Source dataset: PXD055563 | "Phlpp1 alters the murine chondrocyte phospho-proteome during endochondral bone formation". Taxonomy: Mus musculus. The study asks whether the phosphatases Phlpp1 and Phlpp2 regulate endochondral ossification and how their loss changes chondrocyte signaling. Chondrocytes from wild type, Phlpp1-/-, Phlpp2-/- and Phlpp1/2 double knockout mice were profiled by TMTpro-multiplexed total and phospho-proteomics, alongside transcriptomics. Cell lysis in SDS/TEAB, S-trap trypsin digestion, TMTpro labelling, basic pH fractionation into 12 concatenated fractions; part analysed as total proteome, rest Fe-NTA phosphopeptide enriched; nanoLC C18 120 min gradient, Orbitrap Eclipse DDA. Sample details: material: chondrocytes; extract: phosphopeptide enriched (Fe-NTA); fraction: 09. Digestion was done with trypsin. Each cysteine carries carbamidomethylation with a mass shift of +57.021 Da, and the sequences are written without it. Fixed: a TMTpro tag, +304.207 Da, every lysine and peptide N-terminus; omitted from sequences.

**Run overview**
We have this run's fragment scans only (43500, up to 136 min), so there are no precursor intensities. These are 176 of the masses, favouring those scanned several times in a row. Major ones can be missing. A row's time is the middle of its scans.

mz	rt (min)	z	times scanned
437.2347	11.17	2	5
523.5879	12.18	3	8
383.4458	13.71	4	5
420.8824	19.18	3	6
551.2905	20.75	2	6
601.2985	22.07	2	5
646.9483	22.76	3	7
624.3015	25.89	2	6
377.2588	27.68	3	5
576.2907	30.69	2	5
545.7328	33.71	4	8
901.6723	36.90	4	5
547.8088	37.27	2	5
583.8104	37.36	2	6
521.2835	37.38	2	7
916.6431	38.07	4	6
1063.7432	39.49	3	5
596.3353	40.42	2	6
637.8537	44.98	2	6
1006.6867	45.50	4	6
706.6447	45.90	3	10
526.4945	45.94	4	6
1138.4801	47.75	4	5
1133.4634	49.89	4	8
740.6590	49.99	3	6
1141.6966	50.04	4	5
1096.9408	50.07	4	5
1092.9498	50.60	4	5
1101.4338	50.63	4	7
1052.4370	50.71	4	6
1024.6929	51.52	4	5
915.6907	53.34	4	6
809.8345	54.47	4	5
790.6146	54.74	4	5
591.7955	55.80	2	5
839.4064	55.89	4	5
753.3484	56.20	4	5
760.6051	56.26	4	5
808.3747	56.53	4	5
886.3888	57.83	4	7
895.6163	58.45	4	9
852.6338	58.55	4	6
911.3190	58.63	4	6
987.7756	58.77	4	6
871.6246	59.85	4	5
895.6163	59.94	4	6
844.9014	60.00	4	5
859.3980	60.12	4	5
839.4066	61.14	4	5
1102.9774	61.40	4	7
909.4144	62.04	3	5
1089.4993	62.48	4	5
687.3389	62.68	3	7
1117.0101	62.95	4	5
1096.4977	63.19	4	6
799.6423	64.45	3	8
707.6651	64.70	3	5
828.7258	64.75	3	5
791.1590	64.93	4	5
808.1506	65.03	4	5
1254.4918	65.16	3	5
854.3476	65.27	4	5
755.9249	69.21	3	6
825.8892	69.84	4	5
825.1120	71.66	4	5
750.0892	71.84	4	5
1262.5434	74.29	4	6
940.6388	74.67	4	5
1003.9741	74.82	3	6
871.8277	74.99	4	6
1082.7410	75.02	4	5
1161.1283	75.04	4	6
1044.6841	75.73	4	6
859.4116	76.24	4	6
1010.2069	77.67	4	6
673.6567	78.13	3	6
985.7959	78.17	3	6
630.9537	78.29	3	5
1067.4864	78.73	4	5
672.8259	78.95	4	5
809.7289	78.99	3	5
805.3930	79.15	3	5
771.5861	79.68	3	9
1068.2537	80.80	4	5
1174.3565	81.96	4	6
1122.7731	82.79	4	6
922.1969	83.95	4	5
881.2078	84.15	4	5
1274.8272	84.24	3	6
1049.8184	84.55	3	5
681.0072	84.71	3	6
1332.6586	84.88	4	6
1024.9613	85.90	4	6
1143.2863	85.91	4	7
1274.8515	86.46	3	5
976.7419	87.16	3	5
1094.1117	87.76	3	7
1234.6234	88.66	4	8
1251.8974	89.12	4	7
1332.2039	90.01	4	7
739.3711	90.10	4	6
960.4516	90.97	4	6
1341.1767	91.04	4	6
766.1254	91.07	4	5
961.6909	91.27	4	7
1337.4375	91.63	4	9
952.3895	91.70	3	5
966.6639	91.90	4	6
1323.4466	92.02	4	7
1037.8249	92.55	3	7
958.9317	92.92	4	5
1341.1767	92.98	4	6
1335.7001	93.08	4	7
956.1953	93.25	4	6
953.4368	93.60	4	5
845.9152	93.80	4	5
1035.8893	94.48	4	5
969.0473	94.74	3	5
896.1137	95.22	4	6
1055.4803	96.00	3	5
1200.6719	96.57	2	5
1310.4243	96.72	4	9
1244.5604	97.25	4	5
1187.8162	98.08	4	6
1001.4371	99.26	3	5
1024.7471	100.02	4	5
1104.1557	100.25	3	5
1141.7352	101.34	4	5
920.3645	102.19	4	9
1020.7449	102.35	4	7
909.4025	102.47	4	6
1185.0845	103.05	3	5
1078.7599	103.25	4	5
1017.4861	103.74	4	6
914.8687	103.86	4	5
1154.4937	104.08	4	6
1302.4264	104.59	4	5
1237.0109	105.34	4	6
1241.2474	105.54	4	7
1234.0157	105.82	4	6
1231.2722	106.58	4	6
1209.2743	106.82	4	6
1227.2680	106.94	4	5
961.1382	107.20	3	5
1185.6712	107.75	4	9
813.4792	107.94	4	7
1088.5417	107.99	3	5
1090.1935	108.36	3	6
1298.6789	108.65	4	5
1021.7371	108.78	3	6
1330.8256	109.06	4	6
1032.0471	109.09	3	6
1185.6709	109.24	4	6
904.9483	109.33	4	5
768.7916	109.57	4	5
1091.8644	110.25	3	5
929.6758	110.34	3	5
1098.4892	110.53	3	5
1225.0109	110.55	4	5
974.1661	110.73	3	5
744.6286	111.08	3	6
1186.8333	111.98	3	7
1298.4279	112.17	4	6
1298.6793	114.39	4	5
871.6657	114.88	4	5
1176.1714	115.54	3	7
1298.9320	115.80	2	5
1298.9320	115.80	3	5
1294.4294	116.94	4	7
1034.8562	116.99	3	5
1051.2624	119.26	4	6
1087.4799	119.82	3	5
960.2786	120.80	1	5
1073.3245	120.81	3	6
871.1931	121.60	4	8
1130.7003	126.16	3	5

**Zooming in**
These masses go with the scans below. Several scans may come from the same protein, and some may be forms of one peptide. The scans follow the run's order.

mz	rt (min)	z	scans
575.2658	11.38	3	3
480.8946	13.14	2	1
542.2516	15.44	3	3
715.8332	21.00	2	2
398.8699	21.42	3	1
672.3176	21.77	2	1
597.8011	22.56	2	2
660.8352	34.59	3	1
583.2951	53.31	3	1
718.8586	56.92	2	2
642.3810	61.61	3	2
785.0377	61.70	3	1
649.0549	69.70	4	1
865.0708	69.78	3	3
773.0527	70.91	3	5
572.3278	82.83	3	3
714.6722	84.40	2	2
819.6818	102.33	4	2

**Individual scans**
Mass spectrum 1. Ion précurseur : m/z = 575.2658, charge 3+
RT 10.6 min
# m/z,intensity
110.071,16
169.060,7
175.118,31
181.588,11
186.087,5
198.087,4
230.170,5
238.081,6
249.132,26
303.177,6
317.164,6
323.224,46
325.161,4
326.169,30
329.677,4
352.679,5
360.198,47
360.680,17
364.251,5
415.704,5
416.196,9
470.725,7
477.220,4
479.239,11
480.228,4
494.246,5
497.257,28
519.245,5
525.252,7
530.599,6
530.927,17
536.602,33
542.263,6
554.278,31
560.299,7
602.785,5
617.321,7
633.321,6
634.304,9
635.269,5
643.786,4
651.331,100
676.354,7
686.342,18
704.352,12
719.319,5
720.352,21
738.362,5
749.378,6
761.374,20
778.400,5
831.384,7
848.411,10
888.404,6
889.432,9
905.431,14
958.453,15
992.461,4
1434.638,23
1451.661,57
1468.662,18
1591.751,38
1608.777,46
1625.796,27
Rank 1: QGSGSGQS(+79.97)PGHGQR
Confidence: high
Annotated peaks: 175.118 y1, 303.177 y2, 360.198 y3, 497.257 y4, 249.132 y4++, 554.278 y5, 651.331 y6, 326.169 y6++, 778.400 b6, 480.228 y4-NH3, 634.304 y6-NH3, 720.352 y7-H3PO4, 360.680 y7-H3PO4++, 848.411 y8-H3PO4, 905.431 y9-H3PO4, 992.461 y10-H3PO4, 525.252 y11-H3PO4++, 560.299 b3-NH3, 617.321 b4-NH3, 704.352 b5-NH3, 761.374 b6-NH3, 889.432 b7-NH3, 186.087 internal GQ, 477.220 internal PGHGQ, 110.071 H immonium

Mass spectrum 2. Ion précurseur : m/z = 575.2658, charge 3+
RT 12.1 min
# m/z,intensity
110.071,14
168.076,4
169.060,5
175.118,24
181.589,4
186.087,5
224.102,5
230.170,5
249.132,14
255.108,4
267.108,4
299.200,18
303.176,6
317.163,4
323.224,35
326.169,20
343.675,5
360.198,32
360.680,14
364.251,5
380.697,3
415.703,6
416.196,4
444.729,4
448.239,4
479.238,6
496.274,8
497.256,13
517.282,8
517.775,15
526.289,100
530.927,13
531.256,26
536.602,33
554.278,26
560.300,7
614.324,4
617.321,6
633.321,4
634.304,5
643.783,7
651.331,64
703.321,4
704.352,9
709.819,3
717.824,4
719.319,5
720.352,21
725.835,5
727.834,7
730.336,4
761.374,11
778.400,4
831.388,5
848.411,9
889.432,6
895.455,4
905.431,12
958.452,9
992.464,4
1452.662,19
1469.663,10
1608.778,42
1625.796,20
Same precursor as scan 1. Recurring here: scan 1's y1, y2, y3, y4, y4++, y5, y6 and y6++.
Rank 1: QGSGSGQS(+79.97)PGHGQR
Confidence: high
Annotated peaks: 175.118 y1, 303.176 y2, 360.198 y3, 497.256 y4, 249.132 y4++, 554.278 y5, 651.331 y6, 326.169 y6++, 778.400 b6, 634.304 y6-NH3, 720.352 y7-H3PO4, 360.680 y7-H3PO4++, 848.411 y8-H3PO4, 905.431 y9-H3PO4, 992.464 y10-H3PO4, 560.300 b3-NH3, 617.321 b4-NH3, 704.352 b5-NH3, 761.374 b6-NH3, 889.432 b7-NH3, 110.071 H immonium

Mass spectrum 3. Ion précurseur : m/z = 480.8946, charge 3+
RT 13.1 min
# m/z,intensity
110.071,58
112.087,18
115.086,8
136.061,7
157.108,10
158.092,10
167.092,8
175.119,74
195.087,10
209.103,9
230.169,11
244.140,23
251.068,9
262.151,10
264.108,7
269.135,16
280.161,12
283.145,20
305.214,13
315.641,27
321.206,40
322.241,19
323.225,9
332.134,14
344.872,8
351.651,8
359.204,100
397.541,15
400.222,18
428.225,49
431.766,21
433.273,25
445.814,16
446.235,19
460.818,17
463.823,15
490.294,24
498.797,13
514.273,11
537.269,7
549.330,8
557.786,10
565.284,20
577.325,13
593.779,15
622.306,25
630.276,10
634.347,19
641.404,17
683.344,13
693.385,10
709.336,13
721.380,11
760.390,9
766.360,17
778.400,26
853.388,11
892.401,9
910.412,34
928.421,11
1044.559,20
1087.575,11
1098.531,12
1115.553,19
Rank 1: QGSGSGHS(+79.97)PSR
Confidence: fairly high
Annotated peaks: 175.119 y1, 262.151 y2, 359.204 y3, 332.134 y5++, 433.273 b1, 490.294 b2, 577.325 b3, 634.347 b4, 721.380 b5, 778.400 b6, 157.108 y1-H2O, 158.092 y1-NH3, 244.140 y2-H2O, 428.225 y4-H3PO4, 565.284 y5-H3PO4, 283.145 y5-H3PO4++, 622.306 y6-H3PO4, 709.336 y7-H3PO4, 766.360 y8-H3PO4, 853.388 y9-H3PO4, 910.412 y10-H3PO4, 760.390 b6-H2O, 549.330 a3, 693.385 a5, 167.092 internal GH-CO, 195.087 internal GH, 110.071 H immonium, 112.087 R-NH3 immonium, 305.214 cleaved tag

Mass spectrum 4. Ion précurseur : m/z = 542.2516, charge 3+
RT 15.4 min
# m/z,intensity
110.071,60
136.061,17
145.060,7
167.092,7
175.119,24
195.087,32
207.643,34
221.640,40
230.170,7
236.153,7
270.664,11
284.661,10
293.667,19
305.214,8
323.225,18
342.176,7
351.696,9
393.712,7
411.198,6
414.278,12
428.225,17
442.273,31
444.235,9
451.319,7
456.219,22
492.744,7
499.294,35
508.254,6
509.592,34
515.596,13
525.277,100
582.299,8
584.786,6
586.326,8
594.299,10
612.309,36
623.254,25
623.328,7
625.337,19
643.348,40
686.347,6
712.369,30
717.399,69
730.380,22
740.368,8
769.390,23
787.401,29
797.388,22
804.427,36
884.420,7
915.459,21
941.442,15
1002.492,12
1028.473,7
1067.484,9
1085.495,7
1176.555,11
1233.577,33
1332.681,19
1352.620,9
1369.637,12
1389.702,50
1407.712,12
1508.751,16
Rank 1: HGSGSGQSPS(+79.97)PSR
Confidence: fairly high
Annotated peaks: 175.119 y1, 623.254 y5, 442.273 b1, 221.640 b1++, 499.294 b2, 586.326 b3, 293.667 b3++, 643.348 b4, 730.380 b5, 787.401 b6, 915.459 b7, 1002.492 b8, 342.176 y3-NH3, 428.225 y4-H3PO4, 525.277 y5-H3PO4, 612.309 y6-H3PO4, 740.368 y7-H3PO4, 797.388 y8-H3PO4, 884.420 y9-H3PO4, 941.442 y10-H3PO4, 1028.473 y11-H3PO4, 1085.495 y12-H3PO4, 284.661 b3-H2O++, 625.337 b4-H2O, 712.369 b5-H2O, 769.390 b6-H2O, 492.744 b8-H2O++, 584.786 b10-H3PO4++, 414.278 a1, 509.592 parent-H3PO4+++, 145.060 internal GS, 110.071 H immonium, 305.214 cleaved tag

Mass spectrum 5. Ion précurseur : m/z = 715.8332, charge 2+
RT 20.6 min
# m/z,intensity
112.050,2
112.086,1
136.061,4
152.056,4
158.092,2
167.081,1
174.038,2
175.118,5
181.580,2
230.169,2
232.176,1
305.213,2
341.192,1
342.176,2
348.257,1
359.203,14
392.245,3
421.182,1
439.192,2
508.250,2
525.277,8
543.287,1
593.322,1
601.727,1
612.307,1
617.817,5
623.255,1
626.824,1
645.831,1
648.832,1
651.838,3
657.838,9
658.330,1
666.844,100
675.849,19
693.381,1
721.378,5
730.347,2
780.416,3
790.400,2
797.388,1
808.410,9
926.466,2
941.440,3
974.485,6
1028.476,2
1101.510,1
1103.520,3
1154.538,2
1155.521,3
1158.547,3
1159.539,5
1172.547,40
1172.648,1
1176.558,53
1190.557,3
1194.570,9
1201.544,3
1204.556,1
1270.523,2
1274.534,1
Compared with scan 4, the neutral mass is about 194.08 Da lighter. The peaks in common include scan 4's y1 and y5. Shifted by that mass: scan 4's b3 to 392.245 (b1 here), b6 to 593.322 (b4 here), b7 to 721.378 (b5 here), b8 to 808.410 (b6 here).
Rank 1: SGSGQSPS(+79.97)PSR
Confidence: high
Annotated peaks: 175.118 y1, 359.203 y3, 623.255 y5, 392.245 b1, 593.322 b4, 721.378 b5, 808.410 b6, 158.092 y1-NH3, 341.192 y3-H2O, 342.176 y3-NH3, 525.277 y5-H3PO4, 612.307 y6-H3PO4, 797.388 y8-H3PO4, 941.440 y10-H3PO4, 790.400 b6-H2O, 974.485 b8-H3PO4, 693.381 a5, 780.416 a6, 666.844 parent-H3PO4++, 112.086 R-NH3 immonium, 305.213 cleaved tag

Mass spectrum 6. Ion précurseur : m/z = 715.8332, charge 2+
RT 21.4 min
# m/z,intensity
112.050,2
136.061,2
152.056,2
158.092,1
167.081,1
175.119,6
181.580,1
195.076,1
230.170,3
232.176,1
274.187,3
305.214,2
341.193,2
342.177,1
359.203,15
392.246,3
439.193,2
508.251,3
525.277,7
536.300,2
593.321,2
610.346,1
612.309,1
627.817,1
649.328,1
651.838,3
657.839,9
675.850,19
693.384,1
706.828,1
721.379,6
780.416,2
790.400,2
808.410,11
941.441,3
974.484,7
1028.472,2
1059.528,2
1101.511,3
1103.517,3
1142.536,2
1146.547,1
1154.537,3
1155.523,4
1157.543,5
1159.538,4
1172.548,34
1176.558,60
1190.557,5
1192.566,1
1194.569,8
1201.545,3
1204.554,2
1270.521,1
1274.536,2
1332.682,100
The same precursor as scan 5. Recurring here: that scan's b1, b4, b5, b6, y1 and y3.
Rank 1: SGSGQSPS(+79.97)PSR
Confidence: high
Annotated peaks: 175.119 y1, 359.203 y3, 392.246 b1, 536.300 b3, 593.321 b4, 721.379 b5, 808.410 b6, 158.092 y1-NH3, 341.193 y3-H2O, 342.177 y3-NH3, 525.277 y5-H3PO4, 612.309 y6-H3PO4, 941.441 y10-H3PO4, 790.400 b6-H2O, 974.484 b8-H3PO4, 693.384 a5, 780.416 a6, 706.828 parent-H2O++, 305.214 cleaved tag

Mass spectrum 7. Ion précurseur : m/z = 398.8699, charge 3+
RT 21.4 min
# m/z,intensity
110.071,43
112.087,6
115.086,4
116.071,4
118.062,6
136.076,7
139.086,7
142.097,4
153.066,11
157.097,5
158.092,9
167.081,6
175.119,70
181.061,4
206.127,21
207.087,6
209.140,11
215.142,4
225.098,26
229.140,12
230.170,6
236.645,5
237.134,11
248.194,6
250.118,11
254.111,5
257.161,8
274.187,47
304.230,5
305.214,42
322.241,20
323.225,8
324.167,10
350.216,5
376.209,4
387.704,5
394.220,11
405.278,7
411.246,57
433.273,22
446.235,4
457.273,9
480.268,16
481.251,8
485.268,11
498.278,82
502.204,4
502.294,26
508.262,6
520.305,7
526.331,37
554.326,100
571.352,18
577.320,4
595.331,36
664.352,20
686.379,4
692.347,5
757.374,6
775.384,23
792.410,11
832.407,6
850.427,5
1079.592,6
Rank 1: QS(+79.97)PSHVR
Confidence: high
Annotated peaks: 175.119 y1, 274.187 y2, 411.246 y3, 206.127 y3++, 498.278 y4, 595.331 y5, 433.273 b1, 158.092 y1-NH3, 257.161 y2-NH3, 394.220 y3-NH3, 480.268 y4-H2O, 481.251 y4-NH3, 577.320 y5-H2O, 664.352 y6-H3PO4, 502.294 b2-H3PO4, 686.379 b4-H3PO4, 405.278 a1, 207.087 internal SH-H2O, 209.140 internal HV-CO, 225.098 internal SH, 237.134 internal HV, 324.167 internal SHV, 110.071 H immonium, 112.087 R-NH3 immonium, 305.214 cleaved tag

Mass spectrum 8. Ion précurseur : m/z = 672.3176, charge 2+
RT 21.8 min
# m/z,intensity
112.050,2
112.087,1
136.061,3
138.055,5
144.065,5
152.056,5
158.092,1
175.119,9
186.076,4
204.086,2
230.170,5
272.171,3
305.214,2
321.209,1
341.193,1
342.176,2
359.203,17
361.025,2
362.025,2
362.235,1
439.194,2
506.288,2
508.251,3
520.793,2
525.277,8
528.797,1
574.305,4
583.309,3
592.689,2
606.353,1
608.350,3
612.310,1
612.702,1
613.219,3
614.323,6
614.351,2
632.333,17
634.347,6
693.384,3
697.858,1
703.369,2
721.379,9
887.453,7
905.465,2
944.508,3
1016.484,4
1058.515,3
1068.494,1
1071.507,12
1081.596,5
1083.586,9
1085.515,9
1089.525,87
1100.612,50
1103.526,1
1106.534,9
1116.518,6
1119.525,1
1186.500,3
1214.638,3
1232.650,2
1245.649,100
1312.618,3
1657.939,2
Relative to scan 5, this peptide measures about 87.03 Da lighter. Recurring here: scan 5's y1 and y3. Shifted by that mass: scan 5's b4 to 506.288 (b3 here), b5 to 634.347 (b4 here), b6 to 721.379 (b5 here).
Rank 1: GSGQSPS(+79.97)PSR
Confidence: fairly high
Annotated peaks: 175.119 y1, 359.203 y3, 362.235 b1, 506.288 b3, 634.347 b4, 721.379 b5, 158.092 y1-NH3, 341.193 y3-H2O, 342.176 y3-NH3, 525.277 y5-H3PO4, 612.310 y6-H3PO4, 703.369 b5-H2O, 887.453 b7-H3PO4, 606.353 a4, 693.384 a5, 112.087 R-NH3 immonium, 305.214 cleaved tag

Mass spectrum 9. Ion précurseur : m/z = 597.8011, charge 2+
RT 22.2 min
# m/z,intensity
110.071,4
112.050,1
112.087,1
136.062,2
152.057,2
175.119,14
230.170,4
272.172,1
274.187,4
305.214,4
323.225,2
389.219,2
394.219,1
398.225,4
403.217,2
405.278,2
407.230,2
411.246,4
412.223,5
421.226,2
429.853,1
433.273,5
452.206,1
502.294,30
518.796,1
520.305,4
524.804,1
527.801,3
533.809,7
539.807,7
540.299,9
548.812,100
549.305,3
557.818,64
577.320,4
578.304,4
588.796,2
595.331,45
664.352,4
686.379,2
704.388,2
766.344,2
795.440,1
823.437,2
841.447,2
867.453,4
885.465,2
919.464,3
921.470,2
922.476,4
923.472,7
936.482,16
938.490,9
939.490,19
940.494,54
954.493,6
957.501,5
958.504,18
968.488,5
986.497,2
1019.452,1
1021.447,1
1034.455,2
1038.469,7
The same neutral mass as scan 7, at another charge. The peaks in common include scan 7's b1, y1, y2, y3 and y5.
Rank 1: QS(+79.97)PSHVR
Confidence: high
Annotated peaks: 175.119 y1, 274.187 y2, 411.246 y3, 595.331 y5, 433.273 b1, 394.219 y3-NH3, 577.320 y5-H2O, 578.304 y5-NH3, 664.352 y6-H3PO4, 502.294 b2-H3PO4, 686.379 b4-H3PO4, 766.344 b4-H2O, 823.437 b5-H3PO4, 412.223 b5-H3PO4++, 452.206 b5-H2O++, 405.278 a1, 548.812 parent-H3PO4++, 588.796 parent-H2O++, 110.071 H immonium, 112.087 R-NH3 immonium, 305.214 cleaved tag

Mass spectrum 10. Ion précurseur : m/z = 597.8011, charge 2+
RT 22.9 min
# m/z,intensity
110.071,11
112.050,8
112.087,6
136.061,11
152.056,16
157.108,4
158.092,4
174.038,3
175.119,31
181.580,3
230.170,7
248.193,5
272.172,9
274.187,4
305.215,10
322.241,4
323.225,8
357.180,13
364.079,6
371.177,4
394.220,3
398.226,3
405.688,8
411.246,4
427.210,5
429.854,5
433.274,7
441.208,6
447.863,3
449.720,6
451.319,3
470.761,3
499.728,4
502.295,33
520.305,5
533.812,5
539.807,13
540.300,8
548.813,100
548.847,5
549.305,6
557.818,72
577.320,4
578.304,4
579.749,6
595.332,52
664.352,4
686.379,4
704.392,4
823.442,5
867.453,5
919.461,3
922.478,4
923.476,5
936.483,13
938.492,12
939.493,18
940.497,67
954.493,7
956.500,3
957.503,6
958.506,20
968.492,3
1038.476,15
Same precursor as scan 9. Shared peaks include scan 9's b1, y1, y2, y3 and y5.
Rank 1: QS(+79.97)PSHVR
Confidence: high
Annotated peaks: 175.119 y1, 274.187 y2, 411.246 y3, 595.332 y5, 433.274 b1, 157.108 y1-H2O, 158.092 y1-NH3, 394.220 y3-NH3, 577.320 y5-H2O, 578.304 y5-NH3, 664.352 y6-H3PO4, 502.295 b2-H3PO4, 686.379 b4-H3PO4, 823.442 b5-H3PO4, 548.813 parent-H3PO4++, 110.071 H immonium, 112.087 R-NH3 immonium, 305.215 cleaved tag

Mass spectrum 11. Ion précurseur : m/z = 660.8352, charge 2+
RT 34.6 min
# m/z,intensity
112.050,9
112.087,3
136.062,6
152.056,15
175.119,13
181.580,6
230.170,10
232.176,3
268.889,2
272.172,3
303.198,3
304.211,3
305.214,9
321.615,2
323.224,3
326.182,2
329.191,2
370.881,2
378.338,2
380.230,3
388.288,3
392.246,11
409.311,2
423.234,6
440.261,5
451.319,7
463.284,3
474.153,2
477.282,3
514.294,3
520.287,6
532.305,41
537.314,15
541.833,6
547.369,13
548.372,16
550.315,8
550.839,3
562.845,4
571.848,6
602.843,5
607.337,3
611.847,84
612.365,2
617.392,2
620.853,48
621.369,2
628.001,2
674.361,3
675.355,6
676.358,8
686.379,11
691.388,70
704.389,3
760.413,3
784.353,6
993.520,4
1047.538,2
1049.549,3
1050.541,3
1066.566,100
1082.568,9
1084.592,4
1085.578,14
Rank 1: SAS(+79.97)PGPPPAR
Confidence: high
Annotated peaks: 175.119 y1, 440.261 y4, 537.314 y5, 691.388 y7, 392.246 b1, 463.284 b2, 784.353 b5, 326.182 y3-NH3, 423.234 y4-NH3, 520.287 y5-NH3, 674.361 y7-NH3, 760.413 y8-H3PO4, 532.305 b3-H3PO4, 686.379 b5-H3PO4, 611.847 parent-H3PO4++, 112.087 R-NH3 immonium, 305.214 cleaved tag

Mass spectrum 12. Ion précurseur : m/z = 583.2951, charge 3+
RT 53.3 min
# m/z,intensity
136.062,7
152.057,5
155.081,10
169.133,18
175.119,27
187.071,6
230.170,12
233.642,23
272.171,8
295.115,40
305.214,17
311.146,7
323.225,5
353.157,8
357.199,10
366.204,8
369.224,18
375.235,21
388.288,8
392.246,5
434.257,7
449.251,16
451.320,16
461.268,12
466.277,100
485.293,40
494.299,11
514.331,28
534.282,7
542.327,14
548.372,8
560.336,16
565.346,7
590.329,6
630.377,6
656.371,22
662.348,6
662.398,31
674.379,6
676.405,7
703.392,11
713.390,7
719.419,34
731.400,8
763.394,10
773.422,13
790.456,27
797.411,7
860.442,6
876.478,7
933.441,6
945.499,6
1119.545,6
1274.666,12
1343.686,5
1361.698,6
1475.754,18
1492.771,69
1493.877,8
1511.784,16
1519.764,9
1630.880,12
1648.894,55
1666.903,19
Rank 1: SS(+79.97)VNGEAGPVPPPR
Confidence: high
Annotated peaks: 175.119 y1, 272.171 y2, 369.224 y3, 466.277 y4, 233.642 y4++, 565.346 y5, 662.398 y6, 719.419 y7, 790.456 y8, 392.246 b1, 449.251 y4-NH3, 461.268 b2-H3PO4, 560.336 b3-H3PO4, 674.379 b4-H3PO4, 731.400 b5-H3PO4, 860.442 b6-H3PO4, 305.214 cleaved tag

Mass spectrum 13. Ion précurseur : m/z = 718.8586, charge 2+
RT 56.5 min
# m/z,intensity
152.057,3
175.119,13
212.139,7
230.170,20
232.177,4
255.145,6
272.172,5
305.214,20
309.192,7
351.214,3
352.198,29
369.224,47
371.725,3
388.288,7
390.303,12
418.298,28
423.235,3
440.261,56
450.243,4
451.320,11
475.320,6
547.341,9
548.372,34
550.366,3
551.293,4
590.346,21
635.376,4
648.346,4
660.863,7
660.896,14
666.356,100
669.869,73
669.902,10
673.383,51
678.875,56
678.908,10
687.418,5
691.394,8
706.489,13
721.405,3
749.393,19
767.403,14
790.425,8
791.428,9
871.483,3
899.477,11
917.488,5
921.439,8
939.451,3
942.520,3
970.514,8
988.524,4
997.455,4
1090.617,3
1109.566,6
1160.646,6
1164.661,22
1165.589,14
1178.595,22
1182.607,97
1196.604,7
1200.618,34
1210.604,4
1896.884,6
Rank 1: LGDT(+79.97)PEAPPR
Confidence: high
Annotated peaks: 175.119 y1, 272.172 y2, 369.224 y3, 440.261 y4, 666.356 y6, 418.298 b1, 475.320 b2, 590.346 b3, 997.455 b6, 255.145 y2-NH3, 351.214 y3-H2O, 352.198 y3-NH3, 423.235 y4-NH3, 551.293 y5-H2O, 648.346 y6-H2O, 749.393 y7-H3PO4, 921.439 y9-H3PO4, 673.383 b4-H3PO4, 899.477 b6-H3PO4, 970.514 b7-H3PO4, 390.303 a1, 669.869 parent-H3PO4++, 305.214 cleaved tag

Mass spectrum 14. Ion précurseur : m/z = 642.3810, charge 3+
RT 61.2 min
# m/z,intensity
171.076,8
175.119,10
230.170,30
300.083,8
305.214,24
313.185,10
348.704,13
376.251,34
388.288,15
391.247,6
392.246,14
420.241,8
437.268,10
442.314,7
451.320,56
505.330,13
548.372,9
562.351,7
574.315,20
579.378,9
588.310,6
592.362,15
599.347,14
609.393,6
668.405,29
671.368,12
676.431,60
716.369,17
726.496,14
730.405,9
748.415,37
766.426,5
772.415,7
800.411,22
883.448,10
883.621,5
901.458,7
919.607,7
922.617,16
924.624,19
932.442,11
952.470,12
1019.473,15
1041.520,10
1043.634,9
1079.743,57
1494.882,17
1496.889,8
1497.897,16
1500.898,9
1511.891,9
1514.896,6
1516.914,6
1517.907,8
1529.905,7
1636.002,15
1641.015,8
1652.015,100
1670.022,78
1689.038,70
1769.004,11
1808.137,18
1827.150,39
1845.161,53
Rank 1: SLSSS(+79.97)PVKK
Confidence: fairly high
Not ruled out: SLSS(+79.97)SPVKK, very low
Localization is not certain.
Annotated peaks for the leading candidate: 451.320 y1, 883.621 y2, 442.314 y2++, 1079.743 y4, 392.246 b1, 505.330 b2, 592.362 b3, 748.415 b5-H3PO4, 305.214 cleaved tag

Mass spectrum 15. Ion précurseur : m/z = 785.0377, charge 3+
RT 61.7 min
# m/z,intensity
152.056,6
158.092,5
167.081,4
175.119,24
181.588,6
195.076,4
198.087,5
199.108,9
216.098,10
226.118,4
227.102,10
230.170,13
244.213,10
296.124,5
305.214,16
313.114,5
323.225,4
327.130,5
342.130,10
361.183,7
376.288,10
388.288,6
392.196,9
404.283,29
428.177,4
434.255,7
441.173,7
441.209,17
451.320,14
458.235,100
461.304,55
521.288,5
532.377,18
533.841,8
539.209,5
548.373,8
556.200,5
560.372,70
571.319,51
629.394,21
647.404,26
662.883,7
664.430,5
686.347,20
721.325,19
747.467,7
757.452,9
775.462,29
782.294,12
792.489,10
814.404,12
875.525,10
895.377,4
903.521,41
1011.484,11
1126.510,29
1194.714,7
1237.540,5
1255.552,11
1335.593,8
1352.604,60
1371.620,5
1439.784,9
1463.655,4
Rank 1: VGVSQQPEDS(+79.97)QQDLPGER
Confidence: high
Annotated peaks: 175.119 y1, 361.183 y3, 458.235 y4, 571.319 y5, 686.347 y6, 814.404 y7, 404.283 b1, 461.304 b2, 560.372 b3, 647.404 b4, 775.462 b5, 903.521 b6, 158.092 y1-NH3, 441.209 y4-NH3, 1011.484 y9-H3PO4, 1126.510 y10-H3PO4, 1255.552 y11-H3PO4, 1352.604 y12-H3PO4, 629.394 b4-H2O, 757.452 b5-H2O, 376.288 a1, 532.377 a3, 747.467 a5, 875.525 a6, 198.087 internal SQ-H2O, 199.108 internal PE-CO, 216.098 internal SQ, 226.118 internal QP, 227.102 internal PE, 342.130 internal PED, 305.214 cleaved tag

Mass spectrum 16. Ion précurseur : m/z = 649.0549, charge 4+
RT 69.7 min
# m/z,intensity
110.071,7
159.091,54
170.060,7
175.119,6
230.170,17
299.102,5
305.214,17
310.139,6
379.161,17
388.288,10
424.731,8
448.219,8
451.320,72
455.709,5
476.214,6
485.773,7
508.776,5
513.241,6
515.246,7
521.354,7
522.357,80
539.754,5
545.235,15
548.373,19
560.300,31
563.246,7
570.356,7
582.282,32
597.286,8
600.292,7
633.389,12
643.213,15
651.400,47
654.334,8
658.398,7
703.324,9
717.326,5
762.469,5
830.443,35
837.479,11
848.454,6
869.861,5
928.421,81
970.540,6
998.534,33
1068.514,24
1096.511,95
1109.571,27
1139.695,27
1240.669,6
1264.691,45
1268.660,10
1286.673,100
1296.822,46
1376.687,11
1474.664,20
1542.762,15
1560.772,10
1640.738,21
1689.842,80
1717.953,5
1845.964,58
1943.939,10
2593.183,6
Rank 1: QRS(+79.97)GDPAPPDS(+79.97)PSWEAK
Confidence: fairly high
Annotated peaks: 451.320 y1, 522.357 y2, 651.400 y3, 837.479 y4, 928.421 b5, 513.241 b6++, 1096.511 b7, 597.286 b8++, 703.324 b10++, 633.389 y3-H2O, 658.398 b3-H3PO4, 830.443 b5-H3PO4, 455.709 b5-H2O++, 998.534 b7-H3PO4, 539.754 b7-H2O++, 654.334 b10-H3PO4++, 1474.664 b11-H3PO4, 869.861 b13-H2O++, 1068.514 a7, 2593.183 parent, 310.139 internal PPD, 159.091 W immonium, 305.214 cleaved tag

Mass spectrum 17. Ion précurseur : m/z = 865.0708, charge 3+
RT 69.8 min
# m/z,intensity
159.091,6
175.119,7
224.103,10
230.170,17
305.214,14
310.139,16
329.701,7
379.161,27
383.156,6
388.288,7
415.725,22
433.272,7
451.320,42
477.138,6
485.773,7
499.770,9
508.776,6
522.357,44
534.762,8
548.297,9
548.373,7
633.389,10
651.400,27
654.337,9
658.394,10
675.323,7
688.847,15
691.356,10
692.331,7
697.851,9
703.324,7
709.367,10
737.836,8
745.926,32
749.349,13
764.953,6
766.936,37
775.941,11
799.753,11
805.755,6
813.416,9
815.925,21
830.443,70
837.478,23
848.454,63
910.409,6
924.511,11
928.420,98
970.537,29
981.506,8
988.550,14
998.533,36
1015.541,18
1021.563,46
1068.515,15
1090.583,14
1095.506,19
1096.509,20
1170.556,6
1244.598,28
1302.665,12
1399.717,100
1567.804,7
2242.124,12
Same neutral mass as scan 16, in a different charge state and at about the same time. The peaks in common include scan 16's b5, b7, b10++, y1, y2, y3 and y4.
Rank 1: QRS(+79.97)GDPAPPDS(+79.97)PSWEAK
Confidence: high
Annotated peaks: 451.320 y1, 522.357 y2, 651.400 y3, 837.478 y4, 924.511 y5, 1021.563 y6, 749.349 y10++, 433.272 b1, 928.420 b5, 1096.509 b7, 703.324 b10++, 633.389 y3-H2O, 1090.583 y7-H3PO4, 1170.556 y7-H2O, 1302.665 y9-H3PO4, 1399.717 y10-H3PO4, 1567.804 y12-H3PO4, 658.394 b3-H3PO4, 329.701 b3-H3PO4++, 830.443 b5-H3PO4, 910.409 b5-H2O, 415.725 b5-H3PO4++, 998.533 b7-H3PO4, 499.770 b7-H3PO4++, 548.297 b8-H3PO4++, 654.337 b10-H3PO4++, 737.836 b11-H3PO4++, 1068.515 a7, 310.139 internal PPD, 477.138 internal PPDS(+79.97), 159.091 W immonium, 305.214 cleaved tag

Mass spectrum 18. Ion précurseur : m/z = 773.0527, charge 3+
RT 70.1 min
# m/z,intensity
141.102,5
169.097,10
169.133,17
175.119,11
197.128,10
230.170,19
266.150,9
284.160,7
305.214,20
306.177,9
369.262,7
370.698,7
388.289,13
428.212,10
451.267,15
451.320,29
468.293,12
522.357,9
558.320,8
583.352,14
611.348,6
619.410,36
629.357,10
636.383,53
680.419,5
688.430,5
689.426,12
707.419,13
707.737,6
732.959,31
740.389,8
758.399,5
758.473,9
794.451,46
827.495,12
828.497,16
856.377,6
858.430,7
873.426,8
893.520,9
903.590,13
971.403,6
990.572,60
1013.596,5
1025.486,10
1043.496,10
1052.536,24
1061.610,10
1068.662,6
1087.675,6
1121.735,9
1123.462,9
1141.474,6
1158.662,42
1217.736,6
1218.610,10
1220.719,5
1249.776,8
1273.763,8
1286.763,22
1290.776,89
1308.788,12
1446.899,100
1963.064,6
Rank 1: PSS(+79.97)AEDTSPAPVSAPAPPVR
Confidence: low
Not ruled out: PS(+79.97)SAEDTSPAPVSAPAPPVR, low
Localization is not certain.
Annotated peaks for the leading candidate: 175.119 y1, 468.293 y4, 636.383 y6, 707.419 y7, 794.451 y8, 893.520 y9, 990.572 y10, 1061.610 y11, 1158.662 y12, 856.377 b5, 971.403 b6, 451.267 y4-NH3, 558.320 b3-H3PO4, 629.357 b4-H3PO4, 758.399 b5-H3PO4, 873.426 b6-H3PO4, 1141.474 b8-H2O, 740.389 parent-H3PO4+++, 266.150 internal PAP, 284.160 internal PVS, 305.214 cleaved tag

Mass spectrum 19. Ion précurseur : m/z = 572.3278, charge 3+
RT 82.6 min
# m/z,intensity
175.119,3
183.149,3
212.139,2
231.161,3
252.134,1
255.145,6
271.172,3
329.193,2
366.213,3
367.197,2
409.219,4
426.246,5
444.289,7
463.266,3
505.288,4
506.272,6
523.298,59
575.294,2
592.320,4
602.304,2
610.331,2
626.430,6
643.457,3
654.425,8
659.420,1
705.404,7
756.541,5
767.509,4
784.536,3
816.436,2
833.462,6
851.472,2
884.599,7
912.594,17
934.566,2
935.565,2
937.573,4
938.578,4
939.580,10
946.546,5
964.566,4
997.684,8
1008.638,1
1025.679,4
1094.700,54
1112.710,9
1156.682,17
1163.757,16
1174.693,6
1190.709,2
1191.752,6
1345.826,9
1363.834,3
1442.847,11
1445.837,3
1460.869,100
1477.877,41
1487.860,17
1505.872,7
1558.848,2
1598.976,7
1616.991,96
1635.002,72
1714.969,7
Rank 1: RPILQLS(+79.97)PPGPR
Confidence: high
Annotated peaks: 175.119 y1, 329.193 y3, 426.246 y4, 523.298 y5, 231.161 b1++, 784.536 b4, 912.594 b5, 1025.679 b6, 255.145 y2-NH3, 409.219 y4-NH3, 506.272 y5-NH3, 592.320 y6-H3PO4, 705.404 y7-H3PO4, 833.462 y8-H3PO4, 946.546 y9-H3PO4, 1156.682 y11-H3PO4, 271.172 b2-NH3++, 654.425 b3-NH3, 767.509 b4-NH3, 1094.700 b7-H3PO4, 1191.752 b8-H3PO4, 1345.826 b10-H3PO4, 643.457 a3, 756.541 a4, 884.599 a5, 997.684 a6, 1714.969 parent, 252.134 internal PPG

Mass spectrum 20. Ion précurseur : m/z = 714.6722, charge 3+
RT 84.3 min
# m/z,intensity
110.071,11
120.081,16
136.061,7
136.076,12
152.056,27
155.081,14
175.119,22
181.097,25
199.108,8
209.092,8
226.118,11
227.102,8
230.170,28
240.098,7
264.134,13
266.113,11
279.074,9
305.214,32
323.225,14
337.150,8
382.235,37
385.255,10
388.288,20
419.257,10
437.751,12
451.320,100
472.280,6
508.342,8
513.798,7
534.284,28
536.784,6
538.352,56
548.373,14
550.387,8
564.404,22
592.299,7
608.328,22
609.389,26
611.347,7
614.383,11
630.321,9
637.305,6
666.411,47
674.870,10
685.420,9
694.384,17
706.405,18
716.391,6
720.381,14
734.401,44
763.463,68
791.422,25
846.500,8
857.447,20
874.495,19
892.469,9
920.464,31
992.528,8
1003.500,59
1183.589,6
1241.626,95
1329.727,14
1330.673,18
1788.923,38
Rank 1: GGDSIGET(+79.97)PT(+79.97)PGASK
Confidence: high
Annotated peaks: 451.320 y1, 538.352 y2, 609.389 y3, 666.411 y4, 763.463 y5, 382.235 y5++, 419.257 b2, 534.284 b3, 734.401 b5, 791.422 b6, 920.464 b7, 846.500 y6-H3PO4, 472.280 y7-H3PO4++, 716.391 b5-H2O, 1003.500 b8-H3PO4, 706.405 a5, 892.469 a7, 155.081 internal PG, 226.118 internal PGA, 279.074 internal T(+79.97)P, 305.214 cleaved tag

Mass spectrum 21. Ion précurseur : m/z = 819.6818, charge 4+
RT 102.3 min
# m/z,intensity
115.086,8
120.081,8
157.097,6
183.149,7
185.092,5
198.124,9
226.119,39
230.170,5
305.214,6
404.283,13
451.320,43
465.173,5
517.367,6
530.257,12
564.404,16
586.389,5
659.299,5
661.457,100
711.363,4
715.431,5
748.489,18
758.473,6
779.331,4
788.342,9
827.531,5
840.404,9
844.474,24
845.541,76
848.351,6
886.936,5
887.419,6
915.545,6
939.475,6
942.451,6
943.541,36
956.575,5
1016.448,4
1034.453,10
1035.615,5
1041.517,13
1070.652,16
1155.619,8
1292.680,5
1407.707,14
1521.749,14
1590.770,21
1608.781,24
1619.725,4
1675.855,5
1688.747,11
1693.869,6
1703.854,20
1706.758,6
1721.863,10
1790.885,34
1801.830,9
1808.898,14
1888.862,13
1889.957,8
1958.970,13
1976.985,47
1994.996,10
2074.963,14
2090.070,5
Rank 1: VIS(+79.97)EEVPDHDNSLSVSIPQPSPLK
Confidence: high
Annotated peaks: 451.320 y1, 564.404 y2, 661.457 y3, 748.489 y4, 845.541 y5, 1070.652 y7, 404.283 b1, 517.367 b2, 942.451 b5, 1041.517 b6, 1619.725 b11, 1706.758 b12, 827.531 y5-H2O, 956.575 y6-NH3, 586.389 b3-H3PO4, 715.431 b4-H3PO4, 844.474 b5-H3PO4, 1155.619 b8-H3PO4, 1292.680 b9-H3PO4, 1407.707 b10-H3PO4, 1521.749 b11-H3PO4, 1608.781 b12-H3PO4, 1688.747 b12-H2O, 1721.863 b13-H3PO4, 1801.830 b13-H2O, 1808.898 b14-H3PO4, 1888.862 b14-H2O, 1994.996 b16-H3PO4, 2074.963 b16-H2O, 157.097 internal PS-CO, 185.092 internal PS, 198.124 internal PQ-CO, 226.119 internal PQ, 465.173 internal PDHD, 305.214 cleaved tag

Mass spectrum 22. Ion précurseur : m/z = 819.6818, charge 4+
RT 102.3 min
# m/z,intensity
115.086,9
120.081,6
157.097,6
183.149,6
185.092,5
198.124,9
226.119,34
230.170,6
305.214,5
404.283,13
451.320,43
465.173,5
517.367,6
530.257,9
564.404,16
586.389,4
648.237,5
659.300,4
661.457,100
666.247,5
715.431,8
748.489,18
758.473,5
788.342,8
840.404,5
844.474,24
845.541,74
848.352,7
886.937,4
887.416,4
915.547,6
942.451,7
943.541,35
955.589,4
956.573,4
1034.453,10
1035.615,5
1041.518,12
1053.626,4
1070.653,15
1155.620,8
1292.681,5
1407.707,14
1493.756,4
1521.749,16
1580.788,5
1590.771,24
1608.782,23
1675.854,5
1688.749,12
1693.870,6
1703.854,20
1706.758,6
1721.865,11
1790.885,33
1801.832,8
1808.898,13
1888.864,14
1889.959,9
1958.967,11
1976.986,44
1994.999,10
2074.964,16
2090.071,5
The same precursor as scan 21 and at about the same time. Recurring here: scan 21's b6, b12, y1, y2, y3, y4, y5 and y7.
Rank 1: VIS(+79.97)EEVPDHDNSLSVSIPQPSPLK
Confidence: high
Annotated peaks: 451.320 y1, 564.404 y2, 661.457 y3, 748.489 y4, 845.541 y5, 1070.653 y7, 404.283 b1, 517.367 b2, 942.451 b5, 1041.518 b6, 1706.758 b12, 955.589 y6-H2O, 956.573 y6-NH3, 1053.626 y7-NH3, 586.389 b3-H3PO4, 715.431 b4-H3PO4, 844.474 b5-H3PO4, 1155.620 b8-H3PO4, 1292.681 b9-H3PO4, 1407.707 b10-H3PO4, 1521.749 b11-H3PO4, 1608.782 b12-H3PO4, 1688.749 b12-H2O, 1721.865 b13-H3PO4, 1801.832 b13-H2O, 1808.898 b14-H3PO4, 1888.864 b14-H2O, 1994.999 b16-H3PO4, 2074.964 b16-H2O, 157.097 internal PS-CO, 185.092 internal PS, 198.124 internal PQ-CO, 226.119 internal PQ, 465.173 internal PDHD, 666.247 internal PDHDNS, 305.214 cleaved tag

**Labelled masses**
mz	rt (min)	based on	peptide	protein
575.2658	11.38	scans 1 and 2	QGSGSGQS(+79.97)PGHGQR	HRNR of Homo sapiens, a contaminant
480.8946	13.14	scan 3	QGSGSGHS(+79.97)PSR	HRNR of Homo sapiens, a contaminant
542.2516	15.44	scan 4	HGSGSGQSPS(+79.97)PSR	HRNR of Homo sapiens, a contaminant
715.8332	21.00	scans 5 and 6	SGSGQSPS(+79.97)PSR	HRNR of Homo sapiens, a contaminant
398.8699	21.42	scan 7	QS(+79.97)PSHVR	HRNR of Homo sapiens, a contaminant
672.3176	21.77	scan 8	GSGQSPS(+79.97)PSR	HRNR of Homo sapiens, a contaminant
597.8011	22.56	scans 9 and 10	QS(+79.97)PSHVR	HRNR of Homo sapiens, a contaminant
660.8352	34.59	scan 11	SAS(+79.97)PGPPPAR	Scaf1
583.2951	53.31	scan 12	SS(+79.97)VNGEAGPVPPPR	Ehbp1l1
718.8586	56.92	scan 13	LGDT(+79.97)PEAPPR	Ehbp1l1
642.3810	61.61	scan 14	SLSSS(+79.97)PVKK (site uncertain)	Cdc42ep4
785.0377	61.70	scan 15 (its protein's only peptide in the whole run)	VGVSQQPEDS(+79.97)QQDLPGER	Plxnb2 (rests on one peptide)
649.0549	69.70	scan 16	QRS(+79.97)GDPAPPDS(+79.97)PSWEAK	Scaf1
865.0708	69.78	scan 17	QRS(+79.97)GDPAPPDS(+79.97)PSWEAK	Scaf1
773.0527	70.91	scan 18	PSS(+79.97)AEDTSPAPVSAPAPPVR (site uncertain)	Ehbp1l1
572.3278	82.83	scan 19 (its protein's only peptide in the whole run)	RPILQLS(+79.97)PPGPR	Fnbp4 (rests on one peptide)
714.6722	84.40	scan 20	GGDSIGET(+79.97)PT(+79.97)PGASK	Sf3b1
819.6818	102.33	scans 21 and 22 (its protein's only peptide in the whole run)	VIS(+79.97)EEVPDHDNSLSVSIPQPSPLK	Acan (rests on one peptide)

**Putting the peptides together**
- Scans 1, 2, 3, 4, 5, 6, 7, 8, 9 and 10: 6 peptides of Hornerin (HRNR, Q86YZ3, Homo sapiens), a common contaminant. These scans cover residues 305-311, 533-545, 768-778 and 1118-1131 of its 2850 residues.
- Scans 11, 16 and 17: 2 peptides of Splicing factor, arginine/serine-rich 19 (Scaf1, Q5U4C3). These scans cover residues 491-500 and 508-524 of its 1256 residues.
- Scans 12, 13 and 18: 3 peptides of EH domain-binding protein 1-like protein 1 (Ehbp1l1, Q99MS7). These scans cover residues 238-257, 445-454 and 1443-1456 of its 1716 residues.